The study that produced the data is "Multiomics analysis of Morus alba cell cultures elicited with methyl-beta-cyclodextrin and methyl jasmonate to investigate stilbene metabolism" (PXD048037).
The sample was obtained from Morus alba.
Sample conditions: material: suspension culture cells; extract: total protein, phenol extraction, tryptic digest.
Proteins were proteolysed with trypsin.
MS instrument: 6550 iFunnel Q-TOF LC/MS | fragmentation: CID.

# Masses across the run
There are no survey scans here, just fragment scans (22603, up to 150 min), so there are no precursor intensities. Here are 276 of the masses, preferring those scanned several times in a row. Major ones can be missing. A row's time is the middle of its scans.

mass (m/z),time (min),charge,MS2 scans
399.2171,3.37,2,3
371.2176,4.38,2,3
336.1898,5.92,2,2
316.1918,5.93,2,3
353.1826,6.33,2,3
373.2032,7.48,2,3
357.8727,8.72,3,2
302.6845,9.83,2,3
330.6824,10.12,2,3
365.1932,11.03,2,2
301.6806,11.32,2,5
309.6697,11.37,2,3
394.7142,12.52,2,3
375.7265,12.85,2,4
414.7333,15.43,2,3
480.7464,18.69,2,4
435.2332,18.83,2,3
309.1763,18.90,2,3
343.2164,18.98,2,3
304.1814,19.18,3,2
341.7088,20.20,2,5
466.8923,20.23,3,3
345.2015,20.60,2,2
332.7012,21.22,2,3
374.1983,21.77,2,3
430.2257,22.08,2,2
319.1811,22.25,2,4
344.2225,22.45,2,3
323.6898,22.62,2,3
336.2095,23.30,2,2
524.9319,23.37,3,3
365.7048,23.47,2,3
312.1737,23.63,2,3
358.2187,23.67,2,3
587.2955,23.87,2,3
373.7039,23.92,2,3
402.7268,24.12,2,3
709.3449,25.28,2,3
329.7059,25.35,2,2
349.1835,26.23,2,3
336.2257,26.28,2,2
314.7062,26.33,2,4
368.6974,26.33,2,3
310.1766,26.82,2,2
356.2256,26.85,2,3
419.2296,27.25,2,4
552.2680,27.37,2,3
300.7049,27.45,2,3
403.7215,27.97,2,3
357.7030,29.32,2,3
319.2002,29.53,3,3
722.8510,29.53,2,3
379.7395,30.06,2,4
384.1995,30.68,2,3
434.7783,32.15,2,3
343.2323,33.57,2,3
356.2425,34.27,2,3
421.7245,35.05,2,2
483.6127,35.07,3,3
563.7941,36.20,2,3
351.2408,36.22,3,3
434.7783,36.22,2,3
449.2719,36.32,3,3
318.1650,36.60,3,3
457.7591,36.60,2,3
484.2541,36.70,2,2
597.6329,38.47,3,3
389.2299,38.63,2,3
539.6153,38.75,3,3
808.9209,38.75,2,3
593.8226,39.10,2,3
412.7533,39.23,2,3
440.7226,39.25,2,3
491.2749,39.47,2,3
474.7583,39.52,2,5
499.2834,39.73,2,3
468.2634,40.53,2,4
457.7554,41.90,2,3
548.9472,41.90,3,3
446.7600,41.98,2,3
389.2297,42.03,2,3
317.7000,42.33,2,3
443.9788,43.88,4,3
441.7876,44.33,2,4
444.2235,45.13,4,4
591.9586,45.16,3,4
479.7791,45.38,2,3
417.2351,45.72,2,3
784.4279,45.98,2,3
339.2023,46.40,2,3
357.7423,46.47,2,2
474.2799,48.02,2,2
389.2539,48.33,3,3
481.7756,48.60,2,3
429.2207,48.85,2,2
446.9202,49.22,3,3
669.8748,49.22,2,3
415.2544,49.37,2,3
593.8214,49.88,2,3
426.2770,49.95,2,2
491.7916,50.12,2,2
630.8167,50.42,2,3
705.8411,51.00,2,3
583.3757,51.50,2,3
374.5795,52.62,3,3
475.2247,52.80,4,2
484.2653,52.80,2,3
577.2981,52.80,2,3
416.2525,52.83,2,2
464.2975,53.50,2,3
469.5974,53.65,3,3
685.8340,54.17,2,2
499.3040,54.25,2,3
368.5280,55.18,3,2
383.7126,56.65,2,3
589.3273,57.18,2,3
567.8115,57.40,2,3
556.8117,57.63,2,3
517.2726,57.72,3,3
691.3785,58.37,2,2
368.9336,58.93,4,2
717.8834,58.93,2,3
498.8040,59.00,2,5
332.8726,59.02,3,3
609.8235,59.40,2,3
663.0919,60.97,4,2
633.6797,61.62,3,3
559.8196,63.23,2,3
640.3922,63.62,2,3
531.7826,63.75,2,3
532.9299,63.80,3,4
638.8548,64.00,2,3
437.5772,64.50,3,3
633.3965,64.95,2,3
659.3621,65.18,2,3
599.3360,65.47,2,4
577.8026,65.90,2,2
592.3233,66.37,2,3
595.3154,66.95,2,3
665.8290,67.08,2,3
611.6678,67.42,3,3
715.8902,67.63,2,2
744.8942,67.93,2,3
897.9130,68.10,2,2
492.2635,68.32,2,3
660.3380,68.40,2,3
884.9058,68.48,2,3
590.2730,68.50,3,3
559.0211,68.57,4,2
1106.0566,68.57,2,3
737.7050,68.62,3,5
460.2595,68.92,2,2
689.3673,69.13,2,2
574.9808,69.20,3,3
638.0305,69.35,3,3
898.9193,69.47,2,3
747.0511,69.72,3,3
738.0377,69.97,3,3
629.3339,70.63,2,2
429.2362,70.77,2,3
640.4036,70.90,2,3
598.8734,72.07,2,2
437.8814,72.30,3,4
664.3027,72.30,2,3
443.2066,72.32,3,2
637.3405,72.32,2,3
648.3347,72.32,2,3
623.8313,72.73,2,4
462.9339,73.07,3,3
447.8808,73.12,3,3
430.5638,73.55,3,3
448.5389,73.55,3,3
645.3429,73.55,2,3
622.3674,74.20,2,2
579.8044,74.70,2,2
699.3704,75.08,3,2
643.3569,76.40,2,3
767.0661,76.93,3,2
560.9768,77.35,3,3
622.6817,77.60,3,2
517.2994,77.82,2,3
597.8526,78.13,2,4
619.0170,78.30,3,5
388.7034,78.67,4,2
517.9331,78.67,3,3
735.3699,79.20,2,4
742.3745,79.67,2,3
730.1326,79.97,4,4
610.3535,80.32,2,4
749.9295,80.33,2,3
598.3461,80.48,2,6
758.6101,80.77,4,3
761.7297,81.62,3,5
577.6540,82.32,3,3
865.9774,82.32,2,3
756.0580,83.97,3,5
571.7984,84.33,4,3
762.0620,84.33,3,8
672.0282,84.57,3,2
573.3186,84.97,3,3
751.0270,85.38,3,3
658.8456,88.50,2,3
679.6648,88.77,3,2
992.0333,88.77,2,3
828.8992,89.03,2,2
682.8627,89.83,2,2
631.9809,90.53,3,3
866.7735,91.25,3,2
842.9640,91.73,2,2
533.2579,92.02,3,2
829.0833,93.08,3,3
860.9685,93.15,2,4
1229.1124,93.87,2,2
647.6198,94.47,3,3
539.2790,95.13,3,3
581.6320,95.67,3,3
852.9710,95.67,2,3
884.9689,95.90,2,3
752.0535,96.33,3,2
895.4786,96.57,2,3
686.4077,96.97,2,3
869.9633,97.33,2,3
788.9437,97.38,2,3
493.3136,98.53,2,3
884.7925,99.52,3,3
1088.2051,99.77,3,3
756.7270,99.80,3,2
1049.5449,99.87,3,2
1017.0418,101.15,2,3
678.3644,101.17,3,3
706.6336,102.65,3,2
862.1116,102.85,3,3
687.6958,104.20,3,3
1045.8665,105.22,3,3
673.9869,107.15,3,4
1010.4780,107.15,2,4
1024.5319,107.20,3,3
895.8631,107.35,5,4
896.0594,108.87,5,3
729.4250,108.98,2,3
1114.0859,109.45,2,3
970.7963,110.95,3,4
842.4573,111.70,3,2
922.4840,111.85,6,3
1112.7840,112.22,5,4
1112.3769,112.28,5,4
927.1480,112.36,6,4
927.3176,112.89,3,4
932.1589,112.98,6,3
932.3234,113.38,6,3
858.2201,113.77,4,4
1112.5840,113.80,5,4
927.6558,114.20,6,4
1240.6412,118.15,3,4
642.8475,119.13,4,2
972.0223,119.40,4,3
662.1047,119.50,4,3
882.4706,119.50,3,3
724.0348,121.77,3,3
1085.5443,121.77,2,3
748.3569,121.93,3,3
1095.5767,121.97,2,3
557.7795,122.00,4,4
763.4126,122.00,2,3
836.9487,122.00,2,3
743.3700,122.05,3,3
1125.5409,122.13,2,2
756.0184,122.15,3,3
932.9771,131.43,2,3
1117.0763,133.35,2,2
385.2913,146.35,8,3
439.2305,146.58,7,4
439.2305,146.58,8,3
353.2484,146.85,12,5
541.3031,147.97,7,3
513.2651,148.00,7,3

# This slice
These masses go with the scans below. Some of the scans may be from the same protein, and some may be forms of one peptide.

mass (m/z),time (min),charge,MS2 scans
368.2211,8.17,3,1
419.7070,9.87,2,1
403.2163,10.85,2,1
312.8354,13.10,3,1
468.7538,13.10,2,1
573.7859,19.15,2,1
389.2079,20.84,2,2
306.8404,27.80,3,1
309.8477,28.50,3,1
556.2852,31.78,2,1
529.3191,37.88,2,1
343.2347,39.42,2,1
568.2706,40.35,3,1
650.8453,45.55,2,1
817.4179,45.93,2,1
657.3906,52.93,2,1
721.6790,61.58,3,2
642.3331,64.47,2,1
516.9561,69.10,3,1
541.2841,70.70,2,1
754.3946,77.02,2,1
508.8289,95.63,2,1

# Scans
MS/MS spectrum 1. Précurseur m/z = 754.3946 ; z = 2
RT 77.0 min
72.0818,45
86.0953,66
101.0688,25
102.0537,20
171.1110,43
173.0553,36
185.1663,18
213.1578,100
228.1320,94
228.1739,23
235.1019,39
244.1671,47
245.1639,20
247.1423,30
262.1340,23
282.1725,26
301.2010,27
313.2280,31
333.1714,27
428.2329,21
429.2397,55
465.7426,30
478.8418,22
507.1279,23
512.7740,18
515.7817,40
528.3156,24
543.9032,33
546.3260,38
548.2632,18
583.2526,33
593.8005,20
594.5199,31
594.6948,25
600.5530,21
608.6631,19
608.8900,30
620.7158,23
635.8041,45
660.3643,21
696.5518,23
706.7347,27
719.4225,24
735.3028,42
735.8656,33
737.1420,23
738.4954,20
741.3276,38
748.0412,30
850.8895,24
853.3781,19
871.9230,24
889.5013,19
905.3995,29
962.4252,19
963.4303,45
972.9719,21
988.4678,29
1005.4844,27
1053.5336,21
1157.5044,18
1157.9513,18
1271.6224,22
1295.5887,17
Top hit: unknown

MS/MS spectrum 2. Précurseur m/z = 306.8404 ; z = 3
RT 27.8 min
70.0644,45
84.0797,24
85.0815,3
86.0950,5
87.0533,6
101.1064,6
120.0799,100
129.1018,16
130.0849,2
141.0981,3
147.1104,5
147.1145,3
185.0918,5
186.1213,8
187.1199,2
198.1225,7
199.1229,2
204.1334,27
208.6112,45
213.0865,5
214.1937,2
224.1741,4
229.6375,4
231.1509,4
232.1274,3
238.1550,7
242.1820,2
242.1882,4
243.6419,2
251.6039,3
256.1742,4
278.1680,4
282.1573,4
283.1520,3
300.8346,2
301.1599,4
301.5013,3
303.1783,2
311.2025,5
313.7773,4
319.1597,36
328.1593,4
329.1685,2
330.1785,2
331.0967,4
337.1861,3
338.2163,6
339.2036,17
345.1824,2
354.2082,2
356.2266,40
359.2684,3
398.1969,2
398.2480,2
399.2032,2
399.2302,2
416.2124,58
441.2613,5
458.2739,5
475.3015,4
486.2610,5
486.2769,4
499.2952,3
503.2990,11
Top hit: no reliable match

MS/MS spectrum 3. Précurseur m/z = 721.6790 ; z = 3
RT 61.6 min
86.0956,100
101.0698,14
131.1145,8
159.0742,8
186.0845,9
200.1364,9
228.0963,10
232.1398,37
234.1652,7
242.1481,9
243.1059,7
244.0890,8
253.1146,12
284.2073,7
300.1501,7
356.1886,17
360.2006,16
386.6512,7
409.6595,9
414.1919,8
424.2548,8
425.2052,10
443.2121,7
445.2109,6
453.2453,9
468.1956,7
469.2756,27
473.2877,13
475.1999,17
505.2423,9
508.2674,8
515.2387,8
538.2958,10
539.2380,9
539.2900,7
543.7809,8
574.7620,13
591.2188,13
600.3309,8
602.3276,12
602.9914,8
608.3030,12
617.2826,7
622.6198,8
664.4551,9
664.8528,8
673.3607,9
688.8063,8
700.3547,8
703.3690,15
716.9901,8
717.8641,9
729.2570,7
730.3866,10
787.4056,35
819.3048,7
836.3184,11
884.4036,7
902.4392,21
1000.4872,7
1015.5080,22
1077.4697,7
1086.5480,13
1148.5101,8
Top hit: SSSEEASSAIQALDGQELQGR (prob. 99%)
Protein: Glycine-rich RNA-binding protein 2 (L484_007114, W9RRE1, Morus notabilis)
Labelled peaks: imm. L/I (86.0956), imm. Q (101.0698), y2 (232.1398), IQ internal (242.1481), b3-18 (244.0890), y3 (360.2006), y8-17(2+) (443.2121), y4 (473.2877), y9(2+) (508.2674), y10(2+) (543.7809), b6 (591.2188), y5 (602.3276), y6 (730.3866), y7 (787.4056), b9 (836.3184), y8 (902.4392), y9 (1015.5080), b11 (1077.4697), y10 (1086.5480), b12 (1148.5101)

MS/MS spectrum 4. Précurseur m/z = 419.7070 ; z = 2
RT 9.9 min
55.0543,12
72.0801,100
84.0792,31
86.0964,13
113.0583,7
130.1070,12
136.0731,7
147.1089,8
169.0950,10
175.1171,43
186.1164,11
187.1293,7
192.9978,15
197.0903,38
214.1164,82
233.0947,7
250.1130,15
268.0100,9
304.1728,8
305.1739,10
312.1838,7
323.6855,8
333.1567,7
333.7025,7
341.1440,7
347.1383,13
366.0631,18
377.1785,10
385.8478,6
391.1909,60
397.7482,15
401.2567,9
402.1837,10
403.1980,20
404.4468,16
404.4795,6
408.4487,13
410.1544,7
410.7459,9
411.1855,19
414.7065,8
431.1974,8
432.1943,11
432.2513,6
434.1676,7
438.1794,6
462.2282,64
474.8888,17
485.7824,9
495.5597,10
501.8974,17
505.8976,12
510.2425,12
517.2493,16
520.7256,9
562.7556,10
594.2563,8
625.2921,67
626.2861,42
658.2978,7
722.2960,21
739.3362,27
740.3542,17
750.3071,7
Top hit: VNYATDR (prob. 95%)
Protein: Glycine-rich RNA-binding protein 2 (L484_007114, W9RRE1, Morus notabilis)
Labelled peaks: imm. V (72.0801), imm. Y (136.0731), y1 (175.1171), b2-17 (197.0903), b2 (214.1164), b3 (377.1785), y3 (391.1909), p-17(2+) (411.1855), b4-17 (431.1974), y4 (462.2282), y5 (625.2921), y6-17 (722.2960), y6 (739.3362)

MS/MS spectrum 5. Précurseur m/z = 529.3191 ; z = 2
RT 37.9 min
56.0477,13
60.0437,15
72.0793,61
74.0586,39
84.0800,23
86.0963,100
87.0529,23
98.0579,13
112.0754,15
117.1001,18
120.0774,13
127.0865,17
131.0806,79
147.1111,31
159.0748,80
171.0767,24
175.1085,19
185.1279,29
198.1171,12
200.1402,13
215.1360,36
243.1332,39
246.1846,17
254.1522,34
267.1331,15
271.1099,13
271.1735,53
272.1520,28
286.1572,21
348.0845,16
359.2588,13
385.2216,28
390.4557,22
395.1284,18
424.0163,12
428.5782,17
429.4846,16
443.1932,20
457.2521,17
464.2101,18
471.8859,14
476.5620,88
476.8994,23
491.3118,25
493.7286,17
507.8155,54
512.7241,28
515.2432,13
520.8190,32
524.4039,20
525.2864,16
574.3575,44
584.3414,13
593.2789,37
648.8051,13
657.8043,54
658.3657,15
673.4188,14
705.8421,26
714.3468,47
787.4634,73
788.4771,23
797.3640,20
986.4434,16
Top hit: VK[+43.0058]NVGASLVK (prob. 90%)
Protein: Chaperonin CPN60-2 (L484_015157, W9SB24, Morus notabilis)
Labelled peaks: imm. S (60.0437), imm. V (72.0793), imm. K-17 (84.0800), imm. L/I (86.0963), y1 (147.1111), y2 (246.1846), b2-17 (254.1522), b2 (271.1735), y3 (359.2588), b3 (385.2216), y6 (574.3575), y7 (673.4188), y8 (787.4634)

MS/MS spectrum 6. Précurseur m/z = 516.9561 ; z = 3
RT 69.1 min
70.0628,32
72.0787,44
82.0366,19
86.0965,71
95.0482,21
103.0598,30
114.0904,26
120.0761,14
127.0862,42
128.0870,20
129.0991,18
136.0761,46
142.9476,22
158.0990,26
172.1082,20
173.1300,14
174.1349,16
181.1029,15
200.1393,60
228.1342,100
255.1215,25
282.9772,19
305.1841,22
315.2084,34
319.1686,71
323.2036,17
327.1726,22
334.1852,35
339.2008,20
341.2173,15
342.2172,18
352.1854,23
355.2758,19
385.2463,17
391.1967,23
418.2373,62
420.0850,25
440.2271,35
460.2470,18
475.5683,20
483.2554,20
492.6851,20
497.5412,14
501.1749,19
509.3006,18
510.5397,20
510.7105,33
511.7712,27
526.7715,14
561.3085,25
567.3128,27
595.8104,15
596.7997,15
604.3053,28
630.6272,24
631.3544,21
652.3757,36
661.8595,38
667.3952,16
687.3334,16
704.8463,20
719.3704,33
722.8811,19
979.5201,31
Top hit: NLLSVGYK[+43.0058]NVVGSR (prob. 85%); else another sequence or form (prob. 15%)
Protein: 14-3-3-like protein D (L484_004812, W9RKB8, Morus notabilis)
Labelled peaks: imm. V (72.0787), imm. L/I (86.0965), imm. Y (136.0761), a2 (200.1393), b2 (228.1342), y3 (319.1686), b3-18 (323.2036), b3 (341.2173), y4 (418.2373), y8(2+) (483.2554), b5-18 (509.3006), y9(2+) (511.7712), y10(2+) (561.3085), b6-17 (567.3128), y11-18(2+) (595.8104), y6 (631.3544)

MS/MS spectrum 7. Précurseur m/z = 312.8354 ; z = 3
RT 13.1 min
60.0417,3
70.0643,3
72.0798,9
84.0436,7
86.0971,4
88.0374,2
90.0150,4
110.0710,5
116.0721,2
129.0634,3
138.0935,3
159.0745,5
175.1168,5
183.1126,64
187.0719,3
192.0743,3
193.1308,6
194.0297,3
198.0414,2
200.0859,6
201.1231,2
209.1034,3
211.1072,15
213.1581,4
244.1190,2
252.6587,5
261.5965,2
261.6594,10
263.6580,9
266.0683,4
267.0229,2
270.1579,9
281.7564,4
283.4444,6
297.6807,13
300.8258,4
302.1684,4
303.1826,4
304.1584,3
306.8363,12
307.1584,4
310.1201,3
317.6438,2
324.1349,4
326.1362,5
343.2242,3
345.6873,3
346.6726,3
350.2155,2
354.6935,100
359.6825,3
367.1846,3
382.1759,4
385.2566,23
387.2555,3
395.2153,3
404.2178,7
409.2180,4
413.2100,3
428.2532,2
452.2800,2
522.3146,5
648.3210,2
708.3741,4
Top hit: EVDAHPIR (prob. 95%)
Protein: Elongation factor 2 (L484_016271, W9R0F3, Morus notabilis)
Labelled peaks: imm. P (70.0643), imm. V (72.0798), imm. E-18 (84.0436), imm. L/I (86.0971), imm. H (110.0710), DA-28 internal (159.0745), y1 (175.1168), DA internal (187.0719), y3(2+) (193.1308), a2 (201.1231), AH internal (209.1034), b2-18 (211.1072), y4(2+) (261.6594), p-18(3+) (306.8363), p-17(3+) (307.1584), b3-18 (326.1362), y6-18(2+) (345.6873), y6(2+) (354.6935), y3 (385.2566), y7-18(2+) (395.2153), y4 (522.3146), y6 (708.3741)

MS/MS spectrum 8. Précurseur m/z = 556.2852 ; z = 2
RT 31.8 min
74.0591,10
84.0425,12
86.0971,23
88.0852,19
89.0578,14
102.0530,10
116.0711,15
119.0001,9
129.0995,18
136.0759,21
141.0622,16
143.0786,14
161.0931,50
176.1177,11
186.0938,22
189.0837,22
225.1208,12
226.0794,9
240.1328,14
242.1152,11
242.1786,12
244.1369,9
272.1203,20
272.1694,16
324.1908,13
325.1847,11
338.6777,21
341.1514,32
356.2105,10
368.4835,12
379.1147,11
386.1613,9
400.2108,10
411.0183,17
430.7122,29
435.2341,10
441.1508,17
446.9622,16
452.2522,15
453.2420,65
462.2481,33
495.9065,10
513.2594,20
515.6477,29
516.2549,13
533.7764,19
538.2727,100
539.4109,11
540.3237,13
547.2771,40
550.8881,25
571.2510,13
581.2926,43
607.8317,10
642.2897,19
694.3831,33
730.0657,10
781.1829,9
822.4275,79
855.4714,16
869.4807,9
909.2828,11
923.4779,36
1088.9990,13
Top hit: STTGALEAAYK (prob. 98%)
Protein: Thiol protease aleurain-like protein (L484_027393, W9QSG4, Morus notabilis)
Labelled peaks: imm. T (74.0591), imm. L/I (86.0971), imm. Y (136.0759), a2 (161.0931), b2 (189.0837), b3-18 (272.1203), y4 (452.2522), y9-18(2+) (453.2420), y9(2+) (462.2481), b6-18 (513.2594), p-18(2+) (547.2771), y5 (581.2926), y6 (694.3831), y8 (822.4275), y9 (923.4779)

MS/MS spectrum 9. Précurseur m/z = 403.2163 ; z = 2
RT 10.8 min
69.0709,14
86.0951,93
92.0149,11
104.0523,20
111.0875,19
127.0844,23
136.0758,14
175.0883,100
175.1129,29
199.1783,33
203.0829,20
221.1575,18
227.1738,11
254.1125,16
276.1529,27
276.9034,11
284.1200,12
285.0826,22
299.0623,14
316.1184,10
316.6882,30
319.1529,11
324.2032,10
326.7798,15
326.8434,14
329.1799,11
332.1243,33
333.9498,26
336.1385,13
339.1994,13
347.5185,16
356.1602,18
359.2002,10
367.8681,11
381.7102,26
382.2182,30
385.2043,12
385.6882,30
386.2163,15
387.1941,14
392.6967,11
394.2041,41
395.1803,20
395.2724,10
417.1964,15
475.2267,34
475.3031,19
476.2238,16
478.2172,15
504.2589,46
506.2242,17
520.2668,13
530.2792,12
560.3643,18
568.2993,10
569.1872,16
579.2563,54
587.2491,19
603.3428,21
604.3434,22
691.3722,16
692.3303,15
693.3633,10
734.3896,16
Top hit: no confident match

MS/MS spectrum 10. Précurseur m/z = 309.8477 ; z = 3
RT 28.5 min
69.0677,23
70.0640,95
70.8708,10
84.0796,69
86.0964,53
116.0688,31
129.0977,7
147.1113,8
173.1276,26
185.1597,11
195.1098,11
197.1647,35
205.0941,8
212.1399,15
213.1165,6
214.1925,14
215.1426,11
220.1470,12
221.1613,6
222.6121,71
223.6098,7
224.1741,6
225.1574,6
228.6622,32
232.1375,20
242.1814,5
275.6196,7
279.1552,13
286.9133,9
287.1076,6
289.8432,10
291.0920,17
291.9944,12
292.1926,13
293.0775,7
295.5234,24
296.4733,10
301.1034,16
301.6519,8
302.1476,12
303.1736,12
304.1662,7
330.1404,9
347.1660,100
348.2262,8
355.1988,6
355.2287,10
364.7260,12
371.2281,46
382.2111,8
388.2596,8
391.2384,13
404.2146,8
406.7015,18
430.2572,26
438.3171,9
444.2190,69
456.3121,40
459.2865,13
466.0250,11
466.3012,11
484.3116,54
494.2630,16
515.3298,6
Top hit: KIEIPN[+0.9840]GR (prob. 90%)
Protein: Far upstream element-binding protein 2 (L484_019523, W9R3G4, Morus notabilis)
Labelled peaks: imm. P (70.0640), imm. K-17 (84.0796), imm. L/I (86.0964), a2 (214.1925), y4(2+) (222.6121), b2-18 (224.1741), b2-17 (225.1574), y2 (232.1375), y5(2+) (279.1552), y3-17 (330.1404), y3 (347.1660), b3 (371.2281), y4 (444.2190), b4-18 (466.3012), b4 (484.3116)

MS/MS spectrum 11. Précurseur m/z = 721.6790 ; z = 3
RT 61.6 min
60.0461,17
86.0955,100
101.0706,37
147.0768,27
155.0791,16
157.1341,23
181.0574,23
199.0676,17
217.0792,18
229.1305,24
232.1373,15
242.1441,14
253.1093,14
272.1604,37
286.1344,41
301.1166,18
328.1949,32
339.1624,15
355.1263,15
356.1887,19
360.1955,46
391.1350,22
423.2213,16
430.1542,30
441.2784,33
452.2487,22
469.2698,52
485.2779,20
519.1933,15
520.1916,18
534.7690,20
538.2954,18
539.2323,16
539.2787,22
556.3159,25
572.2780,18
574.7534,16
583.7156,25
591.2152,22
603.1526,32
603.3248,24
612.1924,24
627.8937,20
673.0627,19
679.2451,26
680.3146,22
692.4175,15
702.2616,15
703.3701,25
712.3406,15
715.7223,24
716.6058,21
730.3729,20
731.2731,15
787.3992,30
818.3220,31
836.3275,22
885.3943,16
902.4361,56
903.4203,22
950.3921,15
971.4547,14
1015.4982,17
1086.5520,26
The same precursor as scan 3 and at about the same time. The peaks in common include that scan's b9, y2, y3, y6, y7, y8, y9 and y10.
Top hit: SSSEEASSAIQALDGQELQGR (prob. 99%)
Protein: Glycine-rich RNA-binding protein 2 (L484_007114, W9RRE1, Morus notabilis)
Labelled peaks: imm. L/I (86.0955), imm. Q (101.0706), a2 (147.0768), y2 (232.1373), SAI internal (272.1604), y3 (360.1955), b4 (391.1350), DGQE internal (430.1542), b5 (520.1916), y10-18(2+) (534.7690), b6 (591.2152), y6 (730.3729), y7 (787.3992), b9-18 (818.3220), b9 (836.3275), y8-17 (885.3943), y8 (902.4361), y9 (1015.4982), y10 (1086.5520)

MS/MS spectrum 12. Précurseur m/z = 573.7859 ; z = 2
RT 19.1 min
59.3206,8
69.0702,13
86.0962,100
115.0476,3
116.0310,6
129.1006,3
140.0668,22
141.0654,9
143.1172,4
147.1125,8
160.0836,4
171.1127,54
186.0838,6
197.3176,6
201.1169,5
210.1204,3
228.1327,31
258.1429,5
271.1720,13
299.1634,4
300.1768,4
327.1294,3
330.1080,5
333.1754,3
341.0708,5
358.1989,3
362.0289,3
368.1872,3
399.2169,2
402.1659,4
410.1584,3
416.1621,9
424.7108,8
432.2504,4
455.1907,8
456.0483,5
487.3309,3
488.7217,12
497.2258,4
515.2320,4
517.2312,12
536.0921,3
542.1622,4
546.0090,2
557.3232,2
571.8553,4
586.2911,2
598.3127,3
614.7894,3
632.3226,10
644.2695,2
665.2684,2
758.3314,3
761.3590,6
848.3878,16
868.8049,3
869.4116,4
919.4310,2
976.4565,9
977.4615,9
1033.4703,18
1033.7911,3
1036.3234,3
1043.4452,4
Top hit: IGGASEAEVGEK (prob. 99%)
Protein: Chaperonin CPN60-2 (L484_015157, W9SB24, Morus notabilis)
Labelled peaks: imm. L/I (86.0962), y1-18 (129.1006), a2 (143.1172), y1 (147.1125), b2 (171.1127), b3-18 (210.1204), b3 (228.1327), y2-18 (258.1429), y3 (333.1754), b5-18 (368.1872), y8(2+) (424.7108), y4 (432.2504), b6-18 (497.2258), b7 (586.2911), y6 (632.3226), y7 (761.3590), y8 (848.3878), y9 (919.4310), y10 (976.4565), y10 iso1 (977.4615), y11 (1033.4703)

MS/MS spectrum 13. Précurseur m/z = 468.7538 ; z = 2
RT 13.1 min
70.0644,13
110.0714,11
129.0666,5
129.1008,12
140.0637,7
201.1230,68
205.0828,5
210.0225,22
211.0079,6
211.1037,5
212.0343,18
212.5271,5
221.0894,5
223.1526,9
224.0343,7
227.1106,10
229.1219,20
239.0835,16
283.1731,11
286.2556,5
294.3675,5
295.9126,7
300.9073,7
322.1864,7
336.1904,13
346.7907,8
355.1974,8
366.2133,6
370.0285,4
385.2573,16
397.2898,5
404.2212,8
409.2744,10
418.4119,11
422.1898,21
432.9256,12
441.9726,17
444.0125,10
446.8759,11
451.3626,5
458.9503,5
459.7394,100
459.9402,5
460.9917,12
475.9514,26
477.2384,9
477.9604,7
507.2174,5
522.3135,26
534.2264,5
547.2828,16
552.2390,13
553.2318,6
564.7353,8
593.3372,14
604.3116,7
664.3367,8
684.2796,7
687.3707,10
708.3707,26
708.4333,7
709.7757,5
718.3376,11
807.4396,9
Same neutral mass as scan 7, in a different charge state and at about the same time. The peaks in common include scan 7's y3, y4 and y6.
Top hit: EVDAHPIR (prob. 75%); else another sequence or form (prob. 25%)
Protein: Elongation factor 2 (L484_016271, W9R0F3, Morus notabilis), if the peptide is right
Labelled peaks: imm. P (70.0644), imm. H (110.0714), a2 (201.1230), b2-18 (211.1037), b2 (229.1219), y3 (385.2573), y7(2+) (404.2212), p-18(2+) (459.7394), y4 (522.3135), b5-18 (534.2264), b5 (552.2390), y6 (708.3707), y7 (807.4396)

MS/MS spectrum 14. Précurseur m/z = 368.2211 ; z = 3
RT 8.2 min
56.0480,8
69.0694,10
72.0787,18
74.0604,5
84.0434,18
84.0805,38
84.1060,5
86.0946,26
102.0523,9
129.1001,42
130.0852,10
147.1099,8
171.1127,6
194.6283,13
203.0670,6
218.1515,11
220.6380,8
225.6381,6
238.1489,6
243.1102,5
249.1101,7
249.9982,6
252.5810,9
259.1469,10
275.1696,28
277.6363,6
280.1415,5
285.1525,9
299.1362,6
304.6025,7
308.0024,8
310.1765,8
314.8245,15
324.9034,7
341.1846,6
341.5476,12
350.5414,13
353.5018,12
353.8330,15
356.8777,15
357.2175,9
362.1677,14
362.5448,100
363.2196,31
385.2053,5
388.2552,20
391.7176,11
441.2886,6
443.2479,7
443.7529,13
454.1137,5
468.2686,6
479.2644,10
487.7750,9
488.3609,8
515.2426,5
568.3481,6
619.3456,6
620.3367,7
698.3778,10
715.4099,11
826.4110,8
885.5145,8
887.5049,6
Top hit: KKVETELGAK (prob. 98%)
Protein: Succinate dehydrogenase subunit 5 (L484_003374, W9QQ76, Morus notabilis)
Labelled peaks: imm. V (72.0787), y1(2+) (74.0604), imm. E-18 (84.0434), imm. K-17 (84.0805), imm. L/I (86.0946), b2(2+) (129.1001), y1-17 (130.0852), y1 (147.1099), LG internal (171.1127), y4(2+) (194.6283), y2 (218.1515), y5(2+) (259.1469), y3 (275.1696), p-17(3+) (362.5448), y4 (388.2552), b8(2+) (443.2479), y9-17(2+) (479.2644), y9(2+) (487.7750), b5-18 (568.3481), b6-17 (698.3778), b6 (715.4099), b8 (885.5145)

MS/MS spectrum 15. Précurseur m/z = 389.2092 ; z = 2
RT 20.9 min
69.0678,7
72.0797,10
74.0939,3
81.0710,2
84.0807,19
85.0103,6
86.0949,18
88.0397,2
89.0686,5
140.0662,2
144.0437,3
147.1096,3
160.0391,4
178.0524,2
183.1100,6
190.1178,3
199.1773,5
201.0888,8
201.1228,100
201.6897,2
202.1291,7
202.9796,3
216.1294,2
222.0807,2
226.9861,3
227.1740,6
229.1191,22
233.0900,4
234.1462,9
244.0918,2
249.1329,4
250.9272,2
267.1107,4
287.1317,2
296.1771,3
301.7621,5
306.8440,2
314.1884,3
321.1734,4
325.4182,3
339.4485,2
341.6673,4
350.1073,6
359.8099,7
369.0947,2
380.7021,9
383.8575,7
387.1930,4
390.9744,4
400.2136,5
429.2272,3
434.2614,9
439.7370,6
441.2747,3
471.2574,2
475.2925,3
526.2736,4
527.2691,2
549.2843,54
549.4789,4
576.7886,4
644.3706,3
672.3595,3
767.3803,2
Top hit: DIDISSK (prob. 75%); else another sequence or form (prob. 25%)
Protein: Ribonuclease 3 (L484_002122, W9S4W8, Morus notabilis), if the peptide is right
Labelled peaks: imm. K-17 (84.0807), imm. L/I (86.0949), a1 (88.0397), a2 (201.1228), b2 (229.1191), y2 (234.1462), y3 (321.1734), y4 (434.2614), y5 (549.2843), y6-18 (644.3706)

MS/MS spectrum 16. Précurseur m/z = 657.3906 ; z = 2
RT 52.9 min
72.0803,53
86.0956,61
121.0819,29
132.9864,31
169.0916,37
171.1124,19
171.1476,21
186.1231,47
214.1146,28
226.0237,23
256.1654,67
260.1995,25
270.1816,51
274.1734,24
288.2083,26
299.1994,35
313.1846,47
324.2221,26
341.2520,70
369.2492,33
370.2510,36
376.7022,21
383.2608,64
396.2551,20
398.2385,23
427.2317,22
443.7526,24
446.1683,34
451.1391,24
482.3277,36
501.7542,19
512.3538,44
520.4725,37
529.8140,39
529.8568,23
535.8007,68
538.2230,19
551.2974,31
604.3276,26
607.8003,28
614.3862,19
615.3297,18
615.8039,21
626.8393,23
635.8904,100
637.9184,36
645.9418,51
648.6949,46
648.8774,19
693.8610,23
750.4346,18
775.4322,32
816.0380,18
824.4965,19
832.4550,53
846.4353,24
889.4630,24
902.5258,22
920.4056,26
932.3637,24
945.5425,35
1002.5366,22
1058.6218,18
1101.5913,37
Top hit: VGVIIGK[+43.0058]GGETIK (prob. 90%)
Protein: Far upstream element-binding protein 2 (L484_019523, W9R3G4, Morus notabilis)
Labelled peaks: imm. V (72.0803), imm. L/I (86.0956), b3 (256.1654), y2 (260.1995), GVI internal (270.1816), a4 (341.2520), b4 (369.2492), b5 (482.3277), y10(2+) (529.8140), y6 (604.3276), p-17(2+) (648.8774), y7 (775.4322), b9 (824.4965), y8 (832.4550), y9 (945.5425), y10 (1058.6218)

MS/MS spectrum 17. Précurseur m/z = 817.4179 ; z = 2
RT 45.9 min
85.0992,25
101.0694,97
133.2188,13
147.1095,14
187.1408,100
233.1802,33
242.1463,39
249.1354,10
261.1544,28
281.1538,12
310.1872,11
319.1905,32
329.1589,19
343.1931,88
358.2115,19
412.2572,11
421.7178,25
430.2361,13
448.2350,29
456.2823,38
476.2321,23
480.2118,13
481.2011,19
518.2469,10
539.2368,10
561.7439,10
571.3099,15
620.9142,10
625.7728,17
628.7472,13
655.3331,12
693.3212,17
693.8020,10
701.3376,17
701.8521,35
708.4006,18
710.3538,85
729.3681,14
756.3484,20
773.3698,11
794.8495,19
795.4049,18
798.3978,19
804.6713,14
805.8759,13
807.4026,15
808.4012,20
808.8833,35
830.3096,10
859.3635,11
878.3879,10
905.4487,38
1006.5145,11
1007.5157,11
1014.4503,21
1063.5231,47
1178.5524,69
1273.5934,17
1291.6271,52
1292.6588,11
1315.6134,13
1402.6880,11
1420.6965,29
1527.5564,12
Top hit: TLQIDGTSEQIETAK (prob. 99%)
Protein: Far upstream element-binding protein 2 (L484_019523, W9R3G4, Morus notabilis)
Labelled peaks: imm. Q (101.0694), y1 (147.1095), a2 (187.1408), LQ internal (242.1463), y3 (319.1905), b3 (343.1931), y4-18 (430.2361), y4 (448.2350), b4 (456.2823), b5 (571.3099), y13-18(2+) (701.3376), y13-17(2+) (701.8521), y13(2+) (710.3538), b7 (729.3681), b8-18 (798.3978), p-18(2+) (808.4012), y8 (905.4487), y9 (1006.5145), y9 iso1 (1007.5157), y10 (1063.5231), y11 (1178.5524), y12 (1291.6271), b12 (1315.6134), y13-17 (1402.6880)

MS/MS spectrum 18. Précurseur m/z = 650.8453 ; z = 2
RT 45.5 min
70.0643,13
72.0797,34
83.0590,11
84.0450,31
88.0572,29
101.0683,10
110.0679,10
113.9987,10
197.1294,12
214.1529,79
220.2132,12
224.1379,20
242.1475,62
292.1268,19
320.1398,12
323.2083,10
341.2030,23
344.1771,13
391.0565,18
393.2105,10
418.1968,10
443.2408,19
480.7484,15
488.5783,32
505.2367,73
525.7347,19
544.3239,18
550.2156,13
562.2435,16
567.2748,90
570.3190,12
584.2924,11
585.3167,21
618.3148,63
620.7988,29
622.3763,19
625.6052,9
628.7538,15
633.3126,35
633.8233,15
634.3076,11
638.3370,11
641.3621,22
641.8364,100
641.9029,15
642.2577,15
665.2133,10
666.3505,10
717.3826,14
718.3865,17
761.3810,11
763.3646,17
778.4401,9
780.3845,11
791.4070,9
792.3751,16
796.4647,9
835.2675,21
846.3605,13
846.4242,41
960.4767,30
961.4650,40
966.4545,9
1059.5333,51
Top hit: QLVNEVISENR (prob. 99%)
Protein: Far upstream element-binding protein 2 (L484_019523, W9R3G4, Morus notabilis)
Labelled peaks: imm. V (72.0797), imm. E-18 (84.0450), a1 (101.0683), a2 (214.1529), b2-18 (224.1379), b2 (242.1475), b3-18 (323.2083), y3 (418.1968), y8(2+) (480.7484), y4 (505.2367), b5-17 (567.2748), b5 (584.2924), y5 (618.3148), p-18(2+) (641.8364), b6-17 (666.3505), y6 (717.3826), b7-18 (778.4401), b7 (796.4647), y7 (846.4242), y8 (960.4767), y9 (1059.5333)

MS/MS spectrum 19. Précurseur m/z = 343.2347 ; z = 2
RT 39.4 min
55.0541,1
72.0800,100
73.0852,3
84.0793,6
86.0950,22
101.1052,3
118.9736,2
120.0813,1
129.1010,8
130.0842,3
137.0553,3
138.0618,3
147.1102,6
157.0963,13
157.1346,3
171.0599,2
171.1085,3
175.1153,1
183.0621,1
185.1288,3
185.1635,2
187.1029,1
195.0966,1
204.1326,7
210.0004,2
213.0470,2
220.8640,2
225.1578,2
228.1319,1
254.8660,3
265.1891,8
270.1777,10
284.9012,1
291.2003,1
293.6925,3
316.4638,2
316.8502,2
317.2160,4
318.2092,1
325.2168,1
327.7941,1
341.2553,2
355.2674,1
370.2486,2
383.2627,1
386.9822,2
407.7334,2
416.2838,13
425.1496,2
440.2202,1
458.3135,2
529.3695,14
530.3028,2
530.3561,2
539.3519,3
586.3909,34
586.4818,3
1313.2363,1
Top hit: VGLVIGK (prob. 95%)
Protein: Far upstream element-binding protein 2 (L484_019523, W9R3G4, Morus notabilis)
Labelled peaks: imm. V (72.0800), imm. K-17 (84.0793), imm. L/I (86.0950), imm. K (101.1052), a2 (129.1010), y1-17 (130.0842), y1 (147.1102), b2 (157.0963), y2-17 (187.1029), y2 (204.1326), y5(2+) (265.1891), b3 (270.1777), y6(2+) (293.6925), y3 (317.2160), GLVI internal (383.2627), y4 (416.2838), y5 (529.3695), b6 (539.3519), y6 (586.3909)

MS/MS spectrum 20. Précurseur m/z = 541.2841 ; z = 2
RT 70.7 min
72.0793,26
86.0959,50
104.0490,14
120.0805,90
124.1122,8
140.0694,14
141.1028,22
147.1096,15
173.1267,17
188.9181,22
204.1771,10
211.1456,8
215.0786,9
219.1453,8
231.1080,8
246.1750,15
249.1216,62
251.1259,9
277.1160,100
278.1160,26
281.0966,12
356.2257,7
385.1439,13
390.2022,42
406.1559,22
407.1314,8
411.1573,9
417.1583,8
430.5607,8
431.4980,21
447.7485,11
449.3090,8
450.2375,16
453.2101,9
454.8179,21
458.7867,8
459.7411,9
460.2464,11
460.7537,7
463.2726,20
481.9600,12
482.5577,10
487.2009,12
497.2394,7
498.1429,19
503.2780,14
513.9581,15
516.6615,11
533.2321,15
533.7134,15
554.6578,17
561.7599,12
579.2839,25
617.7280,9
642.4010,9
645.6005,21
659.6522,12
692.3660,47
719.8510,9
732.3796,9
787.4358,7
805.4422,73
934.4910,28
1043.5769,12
Top hit: FEILEAMTK (prob. 99%)
Protein: Phenylalanine ammonia-lyase (PAL, A0A068CAA9, Morus alba)
Labelled peaks: imm. L/I (86.0959), imm. F (120.0805), a2 (249.1216), b2 (277.1160), b3 (390.2022), y4 (450.2375), b4 (503.2780), y5 (579.2839), y6 (692.3660), y7-18 (787.4358), y7 (805.4422), y8 (934.4910)

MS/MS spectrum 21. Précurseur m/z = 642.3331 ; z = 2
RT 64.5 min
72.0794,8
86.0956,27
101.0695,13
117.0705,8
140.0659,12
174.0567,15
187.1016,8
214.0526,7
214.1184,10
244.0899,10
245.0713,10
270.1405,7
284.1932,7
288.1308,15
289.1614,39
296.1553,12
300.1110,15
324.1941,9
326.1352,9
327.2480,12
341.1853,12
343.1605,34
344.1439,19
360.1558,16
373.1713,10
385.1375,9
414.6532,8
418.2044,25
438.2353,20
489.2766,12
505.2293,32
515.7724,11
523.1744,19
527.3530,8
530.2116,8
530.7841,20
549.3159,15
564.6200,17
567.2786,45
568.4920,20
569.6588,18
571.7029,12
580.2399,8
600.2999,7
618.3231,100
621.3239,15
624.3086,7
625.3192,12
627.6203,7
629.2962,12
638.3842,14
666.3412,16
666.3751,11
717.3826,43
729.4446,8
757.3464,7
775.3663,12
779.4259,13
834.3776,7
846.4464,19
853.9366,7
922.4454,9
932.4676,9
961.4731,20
Compared with scan 18, the neutral mass is about 17.02 Da lighter. The peaks in common include scan 18's y3, y4, y5 and y6. Moved by the same mass: that scan's b5 to 567.2786, b7 to 779.4259.
Top hit: [-17.0265]-QLVNEVISENR (prob. 99%)
Protein: Far upstream element-binding protein 2 (L484_019523, W9R3G4, Morus notabilis)
Labelled peaks: imm. V (72.0794), imm. L/I (86.0956), imm. Q (101.0695), y2 (289.1614), b3 (324.1941), VNE internal (343.1605), y3 (418.2044), b4 (438.2353), y4 (505.2293), b5 (567.2786), y5-18 (600.2999), y5 (618.3231), b6 (666.3412), y6 (717.3826), b7 (779.4259), y7 (846.4464)

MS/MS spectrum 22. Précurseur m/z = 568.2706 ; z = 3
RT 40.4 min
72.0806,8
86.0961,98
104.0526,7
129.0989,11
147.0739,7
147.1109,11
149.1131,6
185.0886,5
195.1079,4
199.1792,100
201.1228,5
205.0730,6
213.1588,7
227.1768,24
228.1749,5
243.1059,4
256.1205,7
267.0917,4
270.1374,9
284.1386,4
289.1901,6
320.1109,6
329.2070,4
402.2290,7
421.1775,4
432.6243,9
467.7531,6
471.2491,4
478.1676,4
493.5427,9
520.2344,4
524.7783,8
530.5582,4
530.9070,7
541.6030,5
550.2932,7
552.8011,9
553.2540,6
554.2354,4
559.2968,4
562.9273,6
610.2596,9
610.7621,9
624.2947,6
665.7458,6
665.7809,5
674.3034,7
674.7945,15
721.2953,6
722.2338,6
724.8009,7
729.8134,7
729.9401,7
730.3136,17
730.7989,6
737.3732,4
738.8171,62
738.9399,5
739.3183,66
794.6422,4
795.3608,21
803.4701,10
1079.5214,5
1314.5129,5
Top hit: LLEQDN[+0.9840]HDLGYDAAK (prob. 80%); else LLEQ[+0.9840]DNHDLGYDAAK (prob. 15%)
Same sequence; the site is what is uncertain.
Protein: Chaperonin CPN60-2 (L484_015157, W9SB24, Morus notabilis)
Labelled peaks under the best match: imm. L/I (86.0961), y1 (147.1109), a2 (199.1792), y2-17 (201.1228), b2 (227.1768), y5(2+) (284.1386), y3 (289.1901), y11(2+) (610.2596), y11(2+) iso1 (610.7621), y6 (624.2947), y12-17(2+) (665.7809), y12(2+) (674.3034), y13-18(2+) (729.8134), y13-17(2+) (730.3136), y7 (737.3732), y13(2+) (738.8171), y13(2+) iso1 (739.3183), y14(2+) (795.3608), b9 (1079.5214)

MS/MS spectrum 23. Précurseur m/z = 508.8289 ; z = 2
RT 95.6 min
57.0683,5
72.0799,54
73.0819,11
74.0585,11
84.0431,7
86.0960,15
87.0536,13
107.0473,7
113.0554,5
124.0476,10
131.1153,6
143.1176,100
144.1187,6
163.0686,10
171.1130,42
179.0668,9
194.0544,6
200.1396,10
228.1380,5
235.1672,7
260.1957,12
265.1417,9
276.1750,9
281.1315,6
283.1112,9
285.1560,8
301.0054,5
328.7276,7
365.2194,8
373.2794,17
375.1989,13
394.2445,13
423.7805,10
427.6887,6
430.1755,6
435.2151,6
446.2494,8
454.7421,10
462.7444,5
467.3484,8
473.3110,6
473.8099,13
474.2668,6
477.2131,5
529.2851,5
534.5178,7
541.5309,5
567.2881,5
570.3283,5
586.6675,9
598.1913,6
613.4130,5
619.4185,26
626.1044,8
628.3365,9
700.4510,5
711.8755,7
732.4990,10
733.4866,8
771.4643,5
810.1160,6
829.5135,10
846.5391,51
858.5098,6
Top hit: AVNLFVLLK (prob. 99%)
Protein: Putative S-adenosylmethionine-dependent methyltransferase (L484_019320, W9QWN6, Morus notabilis)
Labelled peaks: imm. V (72.0799), imm. V iso1 (73.0819), imm. L/I (86.0960), a2 (143.1176), b2 (171.1130), y2 (260.1957), b3 (285.1560), y3 (373.2794), y7(2+) (423.7805), y8(2+) (473.3110), y5 (619.4185), y6 (732.4990), y7-17 (829.5135), y7 (846.5391)

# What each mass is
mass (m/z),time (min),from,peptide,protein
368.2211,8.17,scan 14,KKVETELGAK,Succinate dehydrogenase subunit 5 (W9QQ76)
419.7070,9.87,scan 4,VNYATDR,Glycine-rich RNA-binding protein 2 (W9RRE1)
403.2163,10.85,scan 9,no label,-
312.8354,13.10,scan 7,EVDAHPIR,Elongation factor 2 (W9R0F3)
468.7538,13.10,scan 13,EVDAHPIR (uncertain),"Elongation factor 2 (W9R0F3), if the peptide is right"
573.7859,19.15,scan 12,IGGASEAEVGEK,Chaperonin CPN60-2 (W9SB24)
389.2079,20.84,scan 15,DIDISSK (uncertain),"Ribonuclease 3 (W9S4W8), if the peptide is right"
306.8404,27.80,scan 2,no label,-
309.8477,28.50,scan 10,KIEIPN[+0.9840]GR,Far upstream element-binding protein 2 (W9R3G4)
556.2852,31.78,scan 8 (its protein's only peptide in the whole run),STTGALEAAYK,Thiol protease aleurain-like protein (W9QSG4) (rests on one peptide)
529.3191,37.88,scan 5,VK[+43.0058]NVGASLVK,Chaperonin CPN60-2 (W9SB24)
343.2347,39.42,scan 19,VGLVIGK,Far upstream element-binding protein 2 (W9R3G4)
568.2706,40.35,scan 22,LLEQDN[+0.9840]HDLGYDAAK (site uncertain),Chaperonin CPN60-2 (W9SB24)
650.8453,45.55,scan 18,QLVNEVISENR,Far upstream element-binding protein 2 (W9R3G4)
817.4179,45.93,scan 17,TLQIDGTSEQIETAK,Far upstream element-binding protein 2 (W9R3G4)
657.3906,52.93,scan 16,VGVIIGK[+43.0058]GGETIK,Far upstream element-binding protein 2 (W9R3G4)
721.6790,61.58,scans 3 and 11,SSSEEASSAIQALDGQELQGR,Glycine-rich RNA-binding protein 2 (W9RRE1)
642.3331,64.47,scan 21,[-17.0265]-QLVNEVISENR,Far upstream element-binding protein 2 (W9R3G4)
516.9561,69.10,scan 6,NLLSVGYK[+43.0058]NVVGSR,14-3-3-like protein D (W9RKB8)
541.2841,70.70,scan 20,FEILEAMTK,PAL
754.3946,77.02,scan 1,no label,-
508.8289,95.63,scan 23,AVNLFVLLK,Putative S-adenosylmethionine-dependent methyltransferase (W9QWN6)

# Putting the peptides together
- Scans 3, 4 and 11: 2 peptides of Glycine-rich RNA-binding protein 2 (L484_007114, W9RRE1, Morus notabilis). These scans cover residues 92-112 and 116-122 of its 277 residues.
- Scans 5, 12 and 22: 3 peptides of Chaperonin CPN60-2 (L484_015157, W9SB24, Morus notabilis). These scans cover residues 97-106, 412-423 and 500-514 of its 574 residues.
- Scans 10, 16, 17, 18, 19 and 21: 5 peptides of Far upstream element-binding protein 2 (L484_019523, W9R3G4, Morus notabilis). These scans cover residues 139-159, 239-245 and 278-303 of its 692 residues.